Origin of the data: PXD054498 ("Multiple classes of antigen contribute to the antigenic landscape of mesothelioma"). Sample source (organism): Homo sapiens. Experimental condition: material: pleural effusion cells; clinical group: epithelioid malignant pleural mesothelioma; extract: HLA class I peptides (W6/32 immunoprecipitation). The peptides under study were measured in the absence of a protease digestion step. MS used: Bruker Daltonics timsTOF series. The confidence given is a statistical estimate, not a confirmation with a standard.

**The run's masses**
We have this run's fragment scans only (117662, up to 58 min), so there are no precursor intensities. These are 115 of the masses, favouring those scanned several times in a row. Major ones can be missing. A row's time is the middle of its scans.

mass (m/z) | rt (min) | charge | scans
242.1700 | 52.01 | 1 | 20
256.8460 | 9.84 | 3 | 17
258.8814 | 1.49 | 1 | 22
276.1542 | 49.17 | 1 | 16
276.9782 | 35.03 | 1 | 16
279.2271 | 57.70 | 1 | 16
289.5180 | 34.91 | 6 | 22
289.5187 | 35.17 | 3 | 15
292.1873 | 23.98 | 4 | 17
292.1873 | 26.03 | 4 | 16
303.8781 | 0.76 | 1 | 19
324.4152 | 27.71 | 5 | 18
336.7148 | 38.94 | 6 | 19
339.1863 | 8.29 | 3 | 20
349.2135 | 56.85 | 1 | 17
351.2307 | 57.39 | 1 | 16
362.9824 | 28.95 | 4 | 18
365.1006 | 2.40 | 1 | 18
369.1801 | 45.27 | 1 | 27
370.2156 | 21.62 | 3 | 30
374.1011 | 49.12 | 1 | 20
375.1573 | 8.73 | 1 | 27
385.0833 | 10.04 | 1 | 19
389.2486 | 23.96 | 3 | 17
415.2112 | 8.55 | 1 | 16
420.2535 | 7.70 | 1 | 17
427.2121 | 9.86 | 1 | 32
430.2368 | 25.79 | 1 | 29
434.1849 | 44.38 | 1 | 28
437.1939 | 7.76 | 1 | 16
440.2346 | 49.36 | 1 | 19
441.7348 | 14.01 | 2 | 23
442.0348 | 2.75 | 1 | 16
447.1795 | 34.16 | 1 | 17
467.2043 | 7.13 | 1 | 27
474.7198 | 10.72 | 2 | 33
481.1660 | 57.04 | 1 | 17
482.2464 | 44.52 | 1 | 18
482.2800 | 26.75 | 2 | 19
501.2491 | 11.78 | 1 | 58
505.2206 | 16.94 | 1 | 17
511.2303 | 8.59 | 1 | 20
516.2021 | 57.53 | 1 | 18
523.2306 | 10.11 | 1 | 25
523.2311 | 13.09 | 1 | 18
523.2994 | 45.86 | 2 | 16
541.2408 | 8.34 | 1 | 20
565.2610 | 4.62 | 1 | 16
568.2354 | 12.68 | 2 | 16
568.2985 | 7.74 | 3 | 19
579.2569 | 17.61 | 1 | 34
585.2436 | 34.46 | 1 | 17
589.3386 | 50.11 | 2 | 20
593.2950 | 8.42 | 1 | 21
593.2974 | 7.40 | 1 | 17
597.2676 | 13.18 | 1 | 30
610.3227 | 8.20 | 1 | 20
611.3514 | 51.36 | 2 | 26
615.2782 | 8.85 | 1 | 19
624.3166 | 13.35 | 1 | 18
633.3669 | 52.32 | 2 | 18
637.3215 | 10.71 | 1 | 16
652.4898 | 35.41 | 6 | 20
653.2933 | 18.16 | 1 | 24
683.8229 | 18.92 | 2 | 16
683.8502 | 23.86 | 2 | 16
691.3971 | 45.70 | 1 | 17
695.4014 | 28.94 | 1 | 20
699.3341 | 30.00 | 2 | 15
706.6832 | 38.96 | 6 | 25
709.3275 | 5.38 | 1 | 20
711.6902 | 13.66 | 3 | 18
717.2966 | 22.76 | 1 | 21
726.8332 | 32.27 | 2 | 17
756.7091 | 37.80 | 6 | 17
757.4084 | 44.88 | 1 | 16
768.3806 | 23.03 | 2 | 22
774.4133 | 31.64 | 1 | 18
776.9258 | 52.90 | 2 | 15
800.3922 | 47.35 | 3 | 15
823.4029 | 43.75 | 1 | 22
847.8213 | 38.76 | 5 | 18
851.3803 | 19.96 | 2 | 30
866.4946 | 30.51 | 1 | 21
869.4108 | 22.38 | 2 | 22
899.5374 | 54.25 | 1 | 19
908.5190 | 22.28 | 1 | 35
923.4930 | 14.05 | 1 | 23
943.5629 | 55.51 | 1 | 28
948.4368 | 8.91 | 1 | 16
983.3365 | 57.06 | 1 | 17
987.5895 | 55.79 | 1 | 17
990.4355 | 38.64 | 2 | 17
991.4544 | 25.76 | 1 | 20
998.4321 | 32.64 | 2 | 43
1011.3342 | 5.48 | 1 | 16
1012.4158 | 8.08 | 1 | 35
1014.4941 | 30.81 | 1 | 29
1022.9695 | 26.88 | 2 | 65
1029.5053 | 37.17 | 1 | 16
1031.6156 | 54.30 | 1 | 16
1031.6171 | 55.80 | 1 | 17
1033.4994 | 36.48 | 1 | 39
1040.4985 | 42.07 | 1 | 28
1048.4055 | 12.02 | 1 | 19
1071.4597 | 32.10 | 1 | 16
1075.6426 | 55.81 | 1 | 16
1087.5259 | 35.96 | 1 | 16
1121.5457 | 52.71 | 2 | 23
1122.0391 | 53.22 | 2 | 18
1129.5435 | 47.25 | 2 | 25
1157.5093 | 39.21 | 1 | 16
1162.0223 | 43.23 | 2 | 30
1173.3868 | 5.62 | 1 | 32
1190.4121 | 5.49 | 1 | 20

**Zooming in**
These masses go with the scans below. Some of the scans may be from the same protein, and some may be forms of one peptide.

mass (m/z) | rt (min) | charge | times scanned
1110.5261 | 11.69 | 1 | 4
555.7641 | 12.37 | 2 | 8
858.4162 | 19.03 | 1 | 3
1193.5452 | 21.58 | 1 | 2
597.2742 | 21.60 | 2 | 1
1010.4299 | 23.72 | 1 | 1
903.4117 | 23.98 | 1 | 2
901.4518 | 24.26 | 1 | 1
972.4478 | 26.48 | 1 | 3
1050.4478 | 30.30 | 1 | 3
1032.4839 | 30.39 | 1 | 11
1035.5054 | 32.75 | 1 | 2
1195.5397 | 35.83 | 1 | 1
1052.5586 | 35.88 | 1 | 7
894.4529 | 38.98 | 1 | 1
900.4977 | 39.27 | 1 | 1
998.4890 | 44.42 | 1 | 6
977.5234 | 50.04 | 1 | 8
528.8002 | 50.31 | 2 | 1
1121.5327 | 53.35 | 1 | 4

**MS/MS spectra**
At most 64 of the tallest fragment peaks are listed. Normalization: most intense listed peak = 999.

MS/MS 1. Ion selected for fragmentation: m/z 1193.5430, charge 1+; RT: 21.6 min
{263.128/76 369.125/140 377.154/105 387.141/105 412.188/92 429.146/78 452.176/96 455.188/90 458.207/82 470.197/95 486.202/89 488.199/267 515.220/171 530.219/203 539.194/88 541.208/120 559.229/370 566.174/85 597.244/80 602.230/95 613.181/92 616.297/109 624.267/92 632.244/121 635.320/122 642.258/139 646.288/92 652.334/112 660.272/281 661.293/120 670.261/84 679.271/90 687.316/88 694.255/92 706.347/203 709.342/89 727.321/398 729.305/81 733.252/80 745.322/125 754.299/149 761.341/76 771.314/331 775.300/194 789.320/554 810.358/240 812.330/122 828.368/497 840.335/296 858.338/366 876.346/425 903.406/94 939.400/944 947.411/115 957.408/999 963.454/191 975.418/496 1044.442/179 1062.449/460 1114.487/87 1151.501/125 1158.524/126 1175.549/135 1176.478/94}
Ranked matches:
- TEEQATESVSL: 0.99
From: Translocating chain-associated membrane protein 1 (TRAM1, Q15629)
Peaks accounted for:
387.141  int(EEQ)
488.199  b4
559.229  b5
635.320  y6
642.258  b6-H2O
660.272  b6
706.347  y7
771.314  b7-H2O
789.320  b7
858.338  b8-H2O
876.346  b8
947.411  a9
957.408  b9-H2O
963.454  y9
975.418  b9
1044.442  b10-H2O
1062.449  b10
1175.549  parent-H2O

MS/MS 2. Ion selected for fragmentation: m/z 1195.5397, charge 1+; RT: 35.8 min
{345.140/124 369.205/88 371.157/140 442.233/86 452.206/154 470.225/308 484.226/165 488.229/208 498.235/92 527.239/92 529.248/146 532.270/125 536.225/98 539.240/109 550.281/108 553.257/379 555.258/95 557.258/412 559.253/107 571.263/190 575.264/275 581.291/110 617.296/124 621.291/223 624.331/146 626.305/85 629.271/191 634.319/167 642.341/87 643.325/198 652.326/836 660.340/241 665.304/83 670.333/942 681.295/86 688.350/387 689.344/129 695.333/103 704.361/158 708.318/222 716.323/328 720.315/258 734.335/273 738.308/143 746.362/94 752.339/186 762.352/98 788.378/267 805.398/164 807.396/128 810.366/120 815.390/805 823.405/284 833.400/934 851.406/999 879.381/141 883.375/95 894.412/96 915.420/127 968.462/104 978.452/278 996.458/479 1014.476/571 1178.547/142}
Ranked matches:
- ATESVSLYYY: 0.99
From: Translocating chain-associated membrane protein 1 (TRAM1, Q15629)
Peaks accounted for:
345.140  y2
470.225  b5-H2O
488.229  b5
527.239  int(SLYY)
557.258  b6-H2O
575.264  b6
621.291  y4
670.333  b7-H2O
688.350  b7
689.344  b7 M+1
708.318  y5
807.396  y6
823.405  a8
833.400  b8-H2O
851.406  b8
894.412  y7
996.458  b9-H2O
1014.476  b9
1178.547  parent-NH3

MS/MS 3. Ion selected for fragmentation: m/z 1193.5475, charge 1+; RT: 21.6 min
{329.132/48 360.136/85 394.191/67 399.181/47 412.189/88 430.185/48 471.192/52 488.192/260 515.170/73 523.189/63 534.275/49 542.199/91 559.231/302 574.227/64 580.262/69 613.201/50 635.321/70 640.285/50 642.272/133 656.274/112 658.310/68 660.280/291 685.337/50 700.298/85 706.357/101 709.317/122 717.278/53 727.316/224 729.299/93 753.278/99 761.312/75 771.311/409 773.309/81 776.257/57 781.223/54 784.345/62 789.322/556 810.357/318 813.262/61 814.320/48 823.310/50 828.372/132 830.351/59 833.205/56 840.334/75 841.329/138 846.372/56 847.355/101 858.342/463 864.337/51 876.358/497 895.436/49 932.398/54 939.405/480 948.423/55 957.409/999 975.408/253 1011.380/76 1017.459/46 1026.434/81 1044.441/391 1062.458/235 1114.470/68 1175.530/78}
The same precursor as scan 1 and at about the same time. Recurring here: that scan's b5, b6, b7, b8, b9, b10, y6 and y7.
Ranked matches:
- TEEQATESVSL: 0.99
From: Translocating chain-associated membrane protein 1 (TRAM1, Q15629)
Peaks accounted for:
360.136  b3
430.185  int(EQAT)
488.192  b4
534.275  y5
542.199  b5-NH3
559.231  b5
635.321  y6
642.272  b6-H2O
660.280  b6
706.357  y7
771.311  b7-H2O
789.322  b7
858.342  b8-H2O
876.358  b8
957.409  b9-H2O
975.408  b9
1044.441  b10-H2O
1062.458  b10
1175.530  parent-H2O

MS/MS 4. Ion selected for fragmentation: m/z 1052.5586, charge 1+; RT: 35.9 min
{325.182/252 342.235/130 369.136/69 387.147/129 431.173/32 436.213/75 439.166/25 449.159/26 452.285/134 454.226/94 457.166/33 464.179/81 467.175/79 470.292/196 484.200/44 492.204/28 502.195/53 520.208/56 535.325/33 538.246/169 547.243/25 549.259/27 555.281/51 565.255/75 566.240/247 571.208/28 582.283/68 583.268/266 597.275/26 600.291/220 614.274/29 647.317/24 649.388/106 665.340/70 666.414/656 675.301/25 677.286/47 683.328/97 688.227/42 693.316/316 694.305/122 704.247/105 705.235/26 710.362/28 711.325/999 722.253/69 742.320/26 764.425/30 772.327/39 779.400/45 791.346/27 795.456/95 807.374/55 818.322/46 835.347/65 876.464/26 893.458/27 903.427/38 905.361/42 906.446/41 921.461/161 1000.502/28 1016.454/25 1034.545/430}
Ranked matches:
- QEEPVQPLL: 0.99
From: Probable RNA polymerase II nuclear localization protein SLC7A6OS (SLC7A6OS, Q96CW6)
Peaks accounted for:
325.182  int(PVQ)
342.235  y3
387.147  b3
452.285  y4-H2O
454.226  int(EPVQ)
467.175  b4-NH3
470.292  y4
484.200  b4
535.325  int(PVQPL)
555.281  a5
565.255  b5-H2O
566.240  b5-NH3
583.268  b5
649.388  y6-NH3
666.414  y6
683.328  a6
693.316  b6-H2O
694.305  b6-NH3
711.325  b6
791.346  b7-NH3
795.456  y7
893.458  a8
921.461  b8
1034.545  parent-H2O

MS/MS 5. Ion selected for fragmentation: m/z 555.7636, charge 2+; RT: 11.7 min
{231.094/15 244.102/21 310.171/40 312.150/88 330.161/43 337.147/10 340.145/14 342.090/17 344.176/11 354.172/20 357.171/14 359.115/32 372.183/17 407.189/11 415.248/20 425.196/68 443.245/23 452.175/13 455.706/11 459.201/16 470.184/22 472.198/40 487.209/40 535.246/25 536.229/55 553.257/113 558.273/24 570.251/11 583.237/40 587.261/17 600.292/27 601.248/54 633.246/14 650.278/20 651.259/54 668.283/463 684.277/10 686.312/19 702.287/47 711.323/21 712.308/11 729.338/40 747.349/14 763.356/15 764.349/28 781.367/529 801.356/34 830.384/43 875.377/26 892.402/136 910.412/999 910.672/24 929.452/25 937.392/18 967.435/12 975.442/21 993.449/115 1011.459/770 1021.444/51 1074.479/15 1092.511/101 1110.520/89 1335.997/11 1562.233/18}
Ranked matches:
- VTEIDQDKY: 0.99
From: Filamin-A (FLNA, P21333)
Peaks accounted for:
231.094  int(TE)
310.171  y2
312.150  b3-H2O
330.161  b3
344.176  int(TEI)
357.171  int(IDQ)
359.115  int(DQD)
372.183  int(QDK)
407.189  y3-H2O
415.248  a4
425.196  y3
443.245  b4
455.706  y7++
459.201  int(TEID)
472.198  int(IDQD)
487.209  int(DQDK)
535.246  y4-H2O
536.229  y4-NH3
553.257  y4
558.273  b5
650.278  y5-H2O
651.259  y5-NH3
668.283  y5
763.356  y6-H2O
764.349  y6-NH3
781.367  y6
801.356  b7
892.402  y7-H2O
910.412  y7
929.452  b8
993.449  y8-H2O
1011.459  y8
1110.520  parent

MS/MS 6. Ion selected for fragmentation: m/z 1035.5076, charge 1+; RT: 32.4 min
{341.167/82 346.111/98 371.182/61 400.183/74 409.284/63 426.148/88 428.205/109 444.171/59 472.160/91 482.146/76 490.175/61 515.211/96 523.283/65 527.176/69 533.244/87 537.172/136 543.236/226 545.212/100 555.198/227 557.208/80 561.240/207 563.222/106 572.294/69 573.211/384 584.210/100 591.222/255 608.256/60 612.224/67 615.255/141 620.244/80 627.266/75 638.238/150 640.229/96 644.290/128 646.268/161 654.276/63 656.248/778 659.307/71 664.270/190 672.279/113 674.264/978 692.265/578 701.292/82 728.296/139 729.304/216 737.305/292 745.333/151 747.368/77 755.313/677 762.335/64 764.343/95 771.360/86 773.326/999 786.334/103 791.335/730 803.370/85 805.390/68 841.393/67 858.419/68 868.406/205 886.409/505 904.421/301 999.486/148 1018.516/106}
Ranked matches:
- TEDSGTTVLL: 0.99
From: Tumor necrosis factor receptor superfamily member 1A (TNFRSF1A, P19438)
Peaks accounted for:
472.160  b5-H2O
490.175  b5
563.222  a6
573.211  b6-H2O
591.222  b6
664.270  a7
674.264  b7-H2O
692.265  b7
773.326  b8-H2O
791.335  b8
886.409  b9-H2O
904.421  b9

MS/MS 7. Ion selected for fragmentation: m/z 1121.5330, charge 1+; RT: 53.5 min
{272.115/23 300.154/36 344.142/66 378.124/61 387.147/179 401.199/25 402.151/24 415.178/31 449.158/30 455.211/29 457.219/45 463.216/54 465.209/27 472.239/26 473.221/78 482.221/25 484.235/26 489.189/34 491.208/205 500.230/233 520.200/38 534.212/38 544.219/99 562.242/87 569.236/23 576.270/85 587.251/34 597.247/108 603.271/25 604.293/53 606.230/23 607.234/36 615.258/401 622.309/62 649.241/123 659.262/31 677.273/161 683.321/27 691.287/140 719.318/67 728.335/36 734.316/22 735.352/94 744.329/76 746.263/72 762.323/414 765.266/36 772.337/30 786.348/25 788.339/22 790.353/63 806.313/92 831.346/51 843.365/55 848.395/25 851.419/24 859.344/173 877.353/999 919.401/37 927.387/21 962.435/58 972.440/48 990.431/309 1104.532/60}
Ranked matches:
- AEADIDFDII: 0.95
From: Filamin-A (FLNA, P21333) (or a close relative)
Peaks accounted for:
300.154  int(ADI)
344.142  int(DID)
378.124  int(DFD)
387.147  b4
415.178  int(ADID)
472.239  a5
482.221  b5-H2O
491.208  int(DIDF)
500.230  b5
597.247  b6-H2O
604.293  y5-H2O
615.258  b6
622.309  y5
762.323  b7
859.344  b8-H2O
877.353  b8
962.435  a9
990.431  b9

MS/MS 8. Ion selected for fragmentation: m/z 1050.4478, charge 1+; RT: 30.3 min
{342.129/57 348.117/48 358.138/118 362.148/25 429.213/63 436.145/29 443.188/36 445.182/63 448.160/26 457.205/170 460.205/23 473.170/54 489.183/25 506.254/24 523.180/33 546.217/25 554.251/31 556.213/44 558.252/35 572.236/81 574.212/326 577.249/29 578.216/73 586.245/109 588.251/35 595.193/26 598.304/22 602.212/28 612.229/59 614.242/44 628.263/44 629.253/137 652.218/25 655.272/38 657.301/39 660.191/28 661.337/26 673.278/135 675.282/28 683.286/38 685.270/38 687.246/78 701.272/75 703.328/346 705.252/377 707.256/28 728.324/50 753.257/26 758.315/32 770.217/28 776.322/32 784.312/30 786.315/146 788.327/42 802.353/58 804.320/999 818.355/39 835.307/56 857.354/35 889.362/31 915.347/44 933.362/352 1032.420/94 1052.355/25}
Ranked matches:
- MTDPEMVEV: 0.99
From: A-kinase anchor protein 13 (AKAP13, Q12802)
Peaks accounted for:
342.129  int(DPE)
348.117  b3
358.138  int(PEM)
457.205  int(PEMV)
473.170  int(DPEM)
546.217  a5
574.212  b5
586.245  int(PEMVE)
687.246  b6-H2O
703.328  y6
705.252  b6
776.322  a7
786.315  b7-H2O
804.320  b7
818.355  y7
915.347  b8-H2O
933.362  b8
1032.420  parent-H2O

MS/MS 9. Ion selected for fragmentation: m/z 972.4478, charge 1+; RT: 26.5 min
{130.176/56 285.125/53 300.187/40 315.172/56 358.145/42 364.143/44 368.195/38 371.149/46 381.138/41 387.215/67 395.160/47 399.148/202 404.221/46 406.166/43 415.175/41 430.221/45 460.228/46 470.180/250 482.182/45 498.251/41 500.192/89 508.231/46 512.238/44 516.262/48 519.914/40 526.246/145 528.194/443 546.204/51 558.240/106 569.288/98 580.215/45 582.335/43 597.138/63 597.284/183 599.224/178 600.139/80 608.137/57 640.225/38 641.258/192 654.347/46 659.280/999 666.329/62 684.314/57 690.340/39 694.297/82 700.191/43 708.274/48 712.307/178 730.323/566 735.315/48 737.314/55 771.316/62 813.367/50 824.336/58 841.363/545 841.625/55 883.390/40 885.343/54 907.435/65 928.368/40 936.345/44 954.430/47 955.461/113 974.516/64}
Ranked matches:
- LEAPDADEL: 0.99
From: Aconitate hydratase, mitochondrial (ACO2, Q99798)
Peaks accounted for:
399.148  int(PDAD)
498.251  a5
508.231  b5-H2O
526.246  b5
528.194  int(PDADE)
569.288  a6
597.284  b6
641.258  y6-H2O
659.280  y6
684.314  a7
694.297  b7-H2O
712.307  b7
730.323  y7
813.367  a8
841.363  b8
954.430  parent-H2O

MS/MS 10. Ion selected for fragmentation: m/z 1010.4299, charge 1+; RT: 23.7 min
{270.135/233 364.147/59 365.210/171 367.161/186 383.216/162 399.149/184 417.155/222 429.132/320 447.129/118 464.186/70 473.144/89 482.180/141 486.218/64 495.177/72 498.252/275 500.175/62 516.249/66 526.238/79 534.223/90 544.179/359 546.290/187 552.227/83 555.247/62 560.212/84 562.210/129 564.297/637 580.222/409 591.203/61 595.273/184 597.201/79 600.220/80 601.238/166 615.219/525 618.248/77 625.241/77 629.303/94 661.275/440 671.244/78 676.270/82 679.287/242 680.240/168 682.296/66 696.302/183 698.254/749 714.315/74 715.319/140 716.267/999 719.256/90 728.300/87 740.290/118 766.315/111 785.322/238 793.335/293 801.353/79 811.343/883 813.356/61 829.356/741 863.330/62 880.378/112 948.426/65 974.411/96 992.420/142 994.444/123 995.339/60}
Ranked matches:
- DTDDPATLY: 0.99
From: Tumor necrosis factor receptor superfamily member 1A (TNFRSF1A, P19438)
Peaks accounted for:
399.149  int(DDPA)
447.129  b4
544.179  b5
546.290  y5-H2O
564.297  y5
597.201  b6-H2O
615.219  b6
698.254  b7-H2O
716.267  b7
801.353  a8
811.343  b8-H2O
829.356  b8
992.420  parent-H2O

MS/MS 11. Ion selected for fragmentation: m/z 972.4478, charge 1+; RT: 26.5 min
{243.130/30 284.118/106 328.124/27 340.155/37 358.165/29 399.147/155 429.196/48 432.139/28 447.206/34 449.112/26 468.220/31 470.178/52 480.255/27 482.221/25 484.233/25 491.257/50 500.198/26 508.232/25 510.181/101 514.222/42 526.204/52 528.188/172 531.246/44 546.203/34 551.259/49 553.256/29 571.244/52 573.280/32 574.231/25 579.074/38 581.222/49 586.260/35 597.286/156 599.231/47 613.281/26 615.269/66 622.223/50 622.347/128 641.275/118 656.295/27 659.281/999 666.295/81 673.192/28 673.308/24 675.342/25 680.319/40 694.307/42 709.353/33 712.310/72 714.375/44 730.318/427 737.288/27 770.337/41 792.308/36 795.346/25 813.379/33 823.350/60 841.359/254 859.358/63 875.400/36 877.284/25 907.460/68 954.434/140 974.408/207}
The same precursor as scan 9 and at about the same time. Recurring here: scan 9's b6, b7, b8, y6 and y7.
Ranked matches:
- LEAPDADEL: 0.99
From: Aconitate hydratase, mitochondrial (ACO2, Q99798)
Peaks accounted for:
243.130  b2
284.118  int(APD)
399.147  int(PDAD)
429.196  y4-H2O
447.206  y4
508.232  b5-H2O
528.188  int(PDADE)
597.286  b6
641.275  y6-H2O
659.281  y6
694.307  b7-H2O
712.310  b7
730.318  y7
823.350  b8-H2O
841.359  b8
859.358  y8
954.434  parent-H2O

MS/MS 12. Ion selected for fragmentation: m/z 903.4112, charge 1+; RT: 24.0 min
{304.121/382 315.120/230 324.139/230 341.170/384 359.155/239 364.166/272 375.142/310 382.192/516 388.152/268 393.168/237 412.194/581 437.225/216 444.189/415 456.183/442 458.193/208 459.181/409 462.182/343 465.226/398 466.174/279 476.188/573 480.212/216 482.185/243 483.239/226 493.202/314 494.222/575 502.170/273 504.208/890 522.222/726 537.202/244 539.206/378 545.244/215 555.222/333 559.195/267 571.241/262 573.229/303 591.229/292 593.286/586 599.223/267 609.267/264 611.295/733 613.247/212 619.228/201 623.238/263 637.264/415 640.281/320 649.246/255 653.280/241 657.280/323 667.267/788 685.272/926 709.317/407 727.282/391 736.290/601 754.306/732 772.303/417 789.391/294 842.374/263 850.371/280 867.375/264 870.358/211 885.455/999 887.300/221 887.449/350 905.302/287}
Ranked matches:
- YEAGTYSL: 0.95
From: Filamin-A (FLNA, P21333)
Peaks accounted for:
359.155  int(EAGT)
382.192  y3
393.168  int(AGTY)
465.226  y4-H2O
483.239  y4
504.208  b5-H2O
593.286  y6-H2O
611.295  y6
657.280  a6
667.267  b6-H2O
685.272  b6
772.303  b7

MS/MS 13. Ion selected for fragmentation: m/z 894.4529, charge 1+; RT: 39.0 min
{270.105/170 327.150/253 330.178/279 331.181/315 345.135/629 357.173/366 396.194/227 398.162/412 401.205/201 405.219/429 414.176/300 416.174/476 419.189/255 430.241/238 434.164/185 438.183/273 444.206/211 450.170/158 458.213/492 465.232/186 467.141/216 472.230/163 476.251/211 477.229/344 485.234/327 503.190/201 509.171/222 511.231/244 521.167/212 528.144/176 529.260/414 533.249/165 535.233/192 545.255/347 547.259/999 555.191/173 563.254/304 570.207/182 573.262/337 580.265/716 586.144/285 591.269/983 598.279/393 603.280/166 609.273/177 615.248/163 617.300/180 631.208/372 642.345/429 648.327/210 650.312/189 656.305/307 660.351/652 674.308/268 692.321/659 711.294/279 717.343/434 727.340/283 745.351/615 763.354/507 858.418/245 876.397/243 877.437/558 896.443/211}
Ranked matches:
- FSIGADTAL: 0.99
From: ATP-dependent 6-phosphofructokinase, platelet type (PFKP, Q01813)
Peaks accounted for:
345.135  int(GADT)
357.173  int(IGAD)
401.205  y4-H2O
405.219  b4
472.230  y5-H2O
476.251  b5
529.260  y6-H2O
547.259  y6
573.262  b6-H2O
591.269  b6
642.345  y7-H2O
660.351  y7
674.308  b7-H2O
692.321  b7
745.351  b8-H2O
763.354  b8
877.437  parent-NH3

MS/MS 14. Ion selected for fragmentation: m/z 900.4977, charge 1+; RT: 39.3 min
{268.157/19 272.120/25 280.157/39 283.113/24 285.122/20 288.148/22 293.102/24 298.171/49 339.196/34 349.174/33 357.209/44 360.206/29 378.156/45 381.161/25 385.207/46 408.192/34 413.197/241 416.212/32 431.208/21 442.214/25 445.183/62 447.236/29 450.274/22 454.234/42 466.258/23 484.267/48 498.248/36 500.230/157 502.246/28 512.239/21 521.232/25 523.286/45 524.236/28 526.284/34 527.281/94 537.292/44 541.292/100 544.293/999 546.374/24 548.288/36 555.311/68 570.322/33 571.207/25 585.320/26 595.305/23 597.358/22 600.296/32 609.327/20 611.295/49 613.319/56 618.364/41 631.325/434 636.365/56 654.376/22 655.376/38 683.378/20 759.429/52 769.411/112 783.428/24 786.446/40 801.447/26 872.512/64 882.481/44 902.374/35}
Ranked matches:
- VAVSPSLDL: 0.99
From: Filamin-A (FLNA, P21333)
Peaks accounted for:
272.120  int(SPS)
298.171  int(PSL)
339.196  b4-H2O
357.209  b4
360.206  y3
385.207  int(SPSL)
413.197  int(PSLD)
447.236  y4
523.286  b6-H2O
526.284  y5-H2O
541.292  b6
544.293  y5
613.319  y6-H2O
631.325  y6
636.365  b7-H2O
654.376  b7
769.411  b8
783.428  y8-H2O
882.481  parent-H2O

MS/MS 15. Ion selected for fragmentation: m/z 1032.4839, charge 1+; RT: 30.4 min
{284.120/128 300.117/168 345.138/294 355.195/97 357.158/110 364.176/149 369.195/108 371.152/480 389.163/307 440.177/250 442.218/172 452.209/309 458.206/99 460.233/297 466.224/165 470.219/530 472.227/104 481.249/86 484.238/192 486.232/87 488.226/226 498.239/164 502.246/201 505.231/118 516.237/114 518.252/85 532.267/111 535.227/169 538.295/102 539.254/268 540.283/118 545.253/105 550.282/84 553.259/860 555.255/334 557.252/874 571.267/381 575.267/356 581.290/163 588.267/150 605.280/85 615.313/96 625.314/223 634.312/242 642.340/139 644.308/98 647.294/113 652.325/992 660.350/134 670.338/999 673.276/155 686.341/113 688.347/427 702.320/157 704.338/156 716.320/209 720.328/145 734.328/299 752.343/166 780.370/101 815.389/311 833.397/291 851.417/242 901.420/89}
Compared with scan 2, this peptide measures about 163.06 Da lighter. Recurring here: that scan's b5, b6, b7, b8 and y2. Shifted by that mass: scan 2's y5 to 545.253 (y4 here).
Ranked matches:
- ATESVSLYY: 0.99
From: Translocating chain-associated membrane protein 1 (TRAM1, Q15629)
Peaks accounted for:
345.138  y2
371.152  b4-H2O
389.163  b4
458.206  y3
460.233  a5
470.219  b5-H2O
488.226  b5
545.253  y4
557.252  b6-H2O
575.267  b6
644.308  y5
660.350  a7
670.338  b7-H2O
688.347  b7
833.397  b8-H2O
851.417  b8

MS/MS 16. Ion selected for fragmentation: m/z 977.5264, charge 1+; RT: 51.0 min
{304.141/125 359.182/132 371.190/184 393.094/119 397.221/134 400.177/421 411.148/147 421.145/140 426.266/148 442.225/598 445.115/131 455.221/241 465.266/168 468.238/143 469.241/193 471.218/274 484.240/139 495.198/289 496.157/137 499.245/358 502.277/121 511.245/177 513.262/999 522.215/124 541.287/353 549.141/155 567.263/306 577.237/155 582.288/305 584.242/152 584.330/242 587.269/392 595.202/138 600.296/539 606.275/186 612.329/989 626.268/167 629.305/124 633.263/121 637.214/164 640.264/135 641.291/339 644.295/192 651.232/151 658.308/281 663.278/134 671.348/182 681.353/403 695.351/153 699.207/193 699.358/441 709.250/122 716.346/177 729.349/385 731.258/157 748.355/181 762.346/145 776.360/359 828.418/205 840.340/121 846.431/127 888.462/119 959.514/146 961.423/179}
Ranked matches:
- GEIAAAVSFI: 0.98
From: Protein BTG1 (BTG1, P62324)
Peaks accounted for:
371.190  b4
442.225  b5
465.266  y4
513.262  b6
584.330  a7
612.329  b7
681.353  b8-H2O
699.358  b8
828.418  b9-H2O
846.431  b9
959.514  parent-H2O

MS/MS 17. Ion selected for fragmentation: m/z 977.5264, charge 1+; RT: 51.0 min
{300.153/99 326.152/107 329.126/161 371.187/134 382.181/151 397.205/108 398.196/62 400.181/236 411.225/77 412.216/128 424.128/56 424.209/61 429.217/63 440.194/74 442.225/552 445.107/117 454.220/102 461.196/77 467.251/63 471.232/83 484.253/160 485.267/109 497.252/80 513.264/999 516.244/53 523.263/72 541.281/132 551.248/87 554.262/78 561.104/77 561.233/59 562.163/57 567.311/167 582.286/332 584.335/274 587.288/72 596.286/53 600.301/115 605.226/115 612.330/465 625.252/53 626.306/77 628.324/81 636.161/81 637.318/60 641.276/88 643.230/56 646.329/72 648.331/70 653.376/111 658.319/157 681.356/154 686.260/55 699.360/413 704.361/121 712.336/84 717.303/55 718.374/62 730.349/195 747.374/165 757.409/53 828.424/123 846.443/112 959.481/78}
Same precursor as scan 16 and at about the same time. Shared peaks include scan 16's b4, b5, b6, b7 and b8.
Ranked matches:
- GEIAAAVSFI: 0.99
From: Protein BTG1 (BTG1, P62324)
Peaks accounted for:
300.153  b3
371.187  b4
424.209  b5-H2O
442.225  b5
485.267  a6
513.264  b6
584.335  a7
612.330  b7
681.356  b8-H2O
699.360  b8
828.424  b9-H2O

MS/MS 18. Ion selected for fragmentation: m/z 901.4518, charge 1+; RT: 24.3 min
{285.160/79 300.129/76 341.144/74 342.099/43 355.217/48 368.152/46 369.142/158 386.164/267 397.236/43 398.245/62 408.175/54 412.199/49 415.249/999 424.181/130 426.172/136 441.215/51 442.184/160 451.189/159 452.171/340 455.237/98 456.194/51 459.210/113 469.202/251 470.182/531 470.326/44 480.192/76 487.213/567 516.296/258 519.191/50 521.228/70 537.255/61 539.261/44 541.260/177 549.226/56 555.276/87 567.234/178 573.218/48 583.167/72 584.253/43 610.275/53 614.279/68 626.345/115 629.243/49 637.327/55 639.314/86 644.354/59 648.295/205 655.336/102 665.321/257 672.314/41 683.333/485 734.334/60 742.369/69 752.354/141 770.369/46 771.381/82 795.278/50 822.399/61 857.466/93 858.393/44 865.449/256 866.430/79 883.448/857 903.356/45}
Ranked matches:
- QEGATPVSL: 0.99
From: A-kinase anchor protein 13 (AKAP13, Q12802)
Peaks accounted for:
368.152  b4-H2O
369.142  b4-NH3
386.164  b4
397.236  y4-H2O
415.249  y4
459.210  a5
469.202  b5-H2O
470.182  b5-NH3
487.213  b5
516.296  y5
567.234  b6-NH3
584.253  b6
626.345  y7-H2O
644.354  y7
655.336  a7
665.321  b7-H2O
683.333  b7
742.369  a8
752.354  b8-H2O
770.369  b8
883.448  parent-H2O

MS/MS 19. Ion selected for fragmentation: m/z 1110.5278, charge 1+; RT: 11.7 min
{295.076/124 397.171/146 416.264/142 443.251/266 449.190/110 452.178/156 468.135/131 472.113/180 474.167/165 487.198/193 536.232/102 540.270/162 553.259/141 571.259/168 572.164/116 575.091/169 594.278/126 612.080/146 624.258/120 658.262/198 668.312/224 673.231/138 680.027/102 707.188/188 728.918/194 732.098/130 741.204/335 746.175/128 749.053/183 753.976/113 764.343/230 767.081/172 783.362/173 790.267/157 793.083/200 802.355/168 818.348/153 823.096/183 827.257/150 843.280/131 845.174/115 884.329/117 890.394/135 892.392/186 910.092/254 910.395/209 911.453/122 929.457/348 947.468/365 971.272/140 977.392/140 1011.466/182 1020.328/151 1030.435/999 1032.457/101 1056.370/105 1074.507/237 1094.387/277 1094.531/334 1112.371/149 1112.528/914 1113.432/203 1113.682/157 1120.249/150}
The same neutral mass as scan 5, in a different charge state and at about the same time. Recurring here: that scan's b4, b8, y4, y7 and y8.
Ranked matches:
- VTEIDQDKY: 0.99
From: Filamin-A (FLNA, P21333)
Peaks accounted for:
443.251  b4
536.232  y4-NH3
540.270  b5-H2O
553.259  y4
764.343  y6-NH3
783.362  b7-H2O
892.392  y7-H2O
910.395  y7
911.453  b8-H2O
929.457  b8
1011.466  y8

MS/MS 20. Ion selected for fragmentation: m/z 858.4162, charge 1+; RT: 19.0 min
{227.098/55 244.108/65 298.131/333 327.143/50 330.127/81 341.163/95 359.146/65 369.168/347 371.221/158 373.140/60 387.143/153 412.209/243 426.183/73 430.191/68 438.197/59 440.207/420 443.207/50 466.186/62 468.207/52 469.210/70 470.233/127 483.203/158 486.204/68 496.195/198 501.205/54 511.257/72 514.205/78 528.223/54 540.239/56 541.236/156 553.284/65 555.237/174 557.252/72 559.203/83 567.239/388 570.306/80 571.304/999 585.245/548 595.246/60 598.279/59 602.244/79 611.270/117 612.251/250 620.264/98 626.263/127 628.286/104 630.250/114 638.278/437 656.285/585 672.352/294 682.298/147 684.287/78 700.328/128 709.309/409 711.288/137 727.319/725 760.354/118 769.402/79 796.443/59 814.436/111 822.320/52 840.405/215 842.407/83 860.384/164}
Ranked matches:
- GETPEAAAL: 0.99
From: ADP-sugar pyrophosphatase (NUDT5, Q9UKK9)
Peaks accounted for:
227.098  int(PE)
369.168  int(PEAA)
440.207  int(PEAAA)
496.195  b5-H2O
514.205  b5
553.284  y6-H2O
557.252  a6
567.239  b6-H2O
571.304  y6
585.245  b6
628.286  a7
638.278  b7-H2O
656.285  b7
672.352  y7
709.309  b8-H2O
727.319  b8
840.405  parent-H2O

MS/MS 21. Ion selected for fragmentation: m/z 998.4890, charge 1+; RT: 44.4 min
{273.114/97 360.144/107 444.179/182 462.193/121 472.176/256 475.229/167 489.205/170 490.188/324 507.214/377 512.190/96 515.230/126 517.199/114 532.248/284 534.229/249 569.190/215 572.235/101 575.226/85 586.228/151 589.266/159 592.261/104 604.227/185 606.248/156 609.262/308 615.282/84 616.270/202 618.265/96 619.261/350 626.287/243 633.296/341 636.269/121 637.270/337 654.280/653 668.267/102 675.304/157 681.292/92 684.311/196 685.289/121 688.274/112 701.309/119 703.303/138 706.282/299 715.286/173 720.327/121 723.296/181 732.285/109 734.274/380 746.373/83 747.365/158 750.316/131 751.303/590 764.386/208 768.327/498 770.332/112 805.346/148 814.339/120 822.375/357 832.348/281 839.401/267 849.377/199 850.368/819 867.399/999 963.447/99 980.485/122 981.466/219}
Ranked matches:
- FSTGNFNVL: 0.99
From: Translocating chain-associated membrane protein 1 (TRAM1, Q15629)
Peaks accounted for:
273.114  int(TGN)
360.144  int(STGN)
475.229  int(NFNV)
489.205  b5-H2O
490.188  b5-NH3
507.214  b5
626.287  a6
636.269  b6-H2O
654.280  b6
746.373  y7-H2O
747.365  y7-NH3
750.316  b7-H2O
751.303  b7-NH3
764.386  y7
768.327  b7
839.401  a8
849.377  b8-H2O
850.368  b8-NH3
867.399  b8
980.485  parent-H2O
981.466  parent-NH3

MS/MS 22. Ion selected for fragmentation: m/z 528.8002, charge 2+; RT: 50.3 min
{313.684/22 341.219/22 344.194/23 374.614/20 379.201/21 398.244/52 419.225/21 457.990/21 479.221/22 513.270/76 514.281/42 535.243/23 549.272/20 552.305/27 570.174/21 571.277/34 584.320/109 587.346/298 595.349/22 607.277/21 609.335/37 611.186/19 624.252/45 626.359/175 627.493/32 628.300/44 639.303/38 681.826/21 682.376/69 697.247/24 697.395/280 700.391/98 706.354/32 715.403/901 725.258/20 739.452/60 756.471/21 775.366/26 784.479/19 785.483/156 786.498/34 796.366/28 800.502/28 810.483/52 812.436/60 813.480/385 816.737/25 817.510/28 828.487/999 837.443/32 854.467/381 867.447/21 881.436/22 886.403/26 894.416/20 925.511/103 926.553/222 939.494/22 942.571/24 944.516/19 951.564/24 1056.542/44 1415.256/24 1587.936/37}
Ranked matches:
- DLLQRLDAL: 0.99
From: ADP-sugar pyrophosphatase (NUDT5, Q9UKK9)
Peaks accounted for:
313.684  b5++
398.244  int(LQR)
419.225  b7-NH3++
513.270  int(QRLD)
514.281  int(QRLD) M+1
587.346  y5
609.335  b5-NH3
626.359  b5
697.395  y6-H2O
715.403  y6
739.452  b6
810.483  y7-H2O
828.487  y7
837.443  b7-NH3
854.467  b7
925.511  b8

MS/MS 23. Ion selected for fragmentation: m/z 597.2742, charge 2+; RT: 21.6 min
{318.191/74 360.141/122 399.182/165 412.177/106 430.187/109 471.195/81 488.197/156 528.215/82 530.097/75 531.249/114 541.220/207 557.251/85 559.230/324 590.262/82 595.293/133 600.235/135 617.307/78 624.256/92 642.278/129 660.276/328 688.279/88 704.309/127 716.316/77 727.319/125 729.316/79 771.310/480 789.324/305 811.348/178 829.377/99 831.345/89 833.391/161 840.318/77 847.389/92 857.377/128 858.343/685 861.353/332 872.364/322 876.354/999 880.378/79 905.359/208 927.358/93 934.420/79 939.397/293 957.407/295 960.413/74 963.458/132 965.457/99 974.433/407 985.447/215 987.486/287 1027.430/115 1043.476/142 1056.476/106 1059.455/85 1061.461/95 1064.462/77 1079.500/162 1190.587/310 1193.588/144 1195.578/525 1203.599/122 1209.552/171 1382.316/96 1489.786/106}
The same neutral mass as scan 1, in a different charge state and at about the same time. Shared peaks include that scan's b4, b5, b6, b7, b8 and y9.
Ranked matches:
- TEEQATESVSL: 0.99
From: Translocating chain-associated membrane protein 1 (TRAM1, Q15629)
Peaks accounted for:
360.141  b3
430.187  int(EQAT)
488.197  b4
541.220  b5-H2O
559.230  b5
617.307  y6-H2O
642.278  b6-H2O
660.276  b6
771.310  b7-H2O
789.324  b7
858.343  b8-H2O
876.354  b8
957.407  b9-H2O
963.458  y9

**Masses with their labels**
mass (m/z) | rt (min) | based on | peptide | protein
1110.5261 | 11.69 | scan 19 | VTEIDQDKY | FLNA
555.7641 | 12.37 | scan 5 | VTEIDQDKY | FLNA
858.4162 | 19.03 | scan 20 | GETPEAAAL | NUDT5
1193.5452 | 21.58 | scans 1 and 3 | TEEQATESVSL | TRAM1
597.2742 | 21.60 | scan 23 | TEEQATESVSL | TRAM1
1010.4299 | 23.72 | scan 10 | DTDDPATLY | TNFRSF1A
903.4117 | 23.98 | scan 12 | YEAGTYSL | FLNA
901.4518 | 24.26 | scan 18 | QEGATPVSL | AKAP13
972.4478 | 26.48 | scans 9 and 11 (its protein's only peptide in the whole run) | LEAPDADEL | ACO2 (rests on one peptide)
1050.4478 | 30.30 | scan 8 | MTDPEMVEV | AKAP13
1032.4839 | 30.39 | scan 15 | ATESVSLYY | TRAM1
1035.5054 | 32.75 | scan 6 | TEDSGTTVLL | TNFRSF1A
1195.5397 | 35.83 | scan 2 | ATESVSLYYY | TRAM1
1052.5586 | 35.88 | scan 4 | QEEPVQPLL | SLC7A6OS
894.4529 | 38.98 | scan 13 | FSIGADTAL | PFKP
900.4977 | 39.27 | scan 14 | VAVSPSLDL | FLNA
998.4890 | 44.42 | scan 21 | FSTGNFNVL | TRAM1
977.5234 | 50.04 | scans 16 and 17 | GEIAAAVSFI | BTG1
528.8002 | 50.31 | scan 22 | DLLQRLDAL | NUDT5
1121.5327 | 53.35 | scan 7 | AEADIDFDII | FLNA (or a close relative)

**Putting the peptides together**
- Scans 1, 2, 3, 15, 21 and 23: 4 peptides of Translocating chain-associated membrane protein 1 (TRAM1, Q15629). These scans cover residues 62-75 and 286-294 of its 374 residues.
- Scans 5, 7, 12, 14 and 19: 4 peptides of Filamin-A (FLNA, P21333). These scans cover residues 818-827, 963-971, 1417-1424 and 2380-2388 of its 2647 residues. 1 of the peptides could also come from a close relative.
- Scans 6 and 10: 2 peptides of Tumor necrosis factor receptor superfamily member 1A (TNFRSF1A, P19438). These scans cover residues 205-214 and 352-360 of its 455 residues.
- Scans 8 and 18: 2 peptides of A-kinase anchor protein 13 (AKAP13, Q12802). These scans cover residues 198-206 and 2305-2313 of its 2813 residues.
- Scans 20 and 22: 2 peptides of ADP-sugar pyrophosphatase (NUDT5, Q9UKK9). These scans cover residues 102-110 and 177-185 of its 219 residues.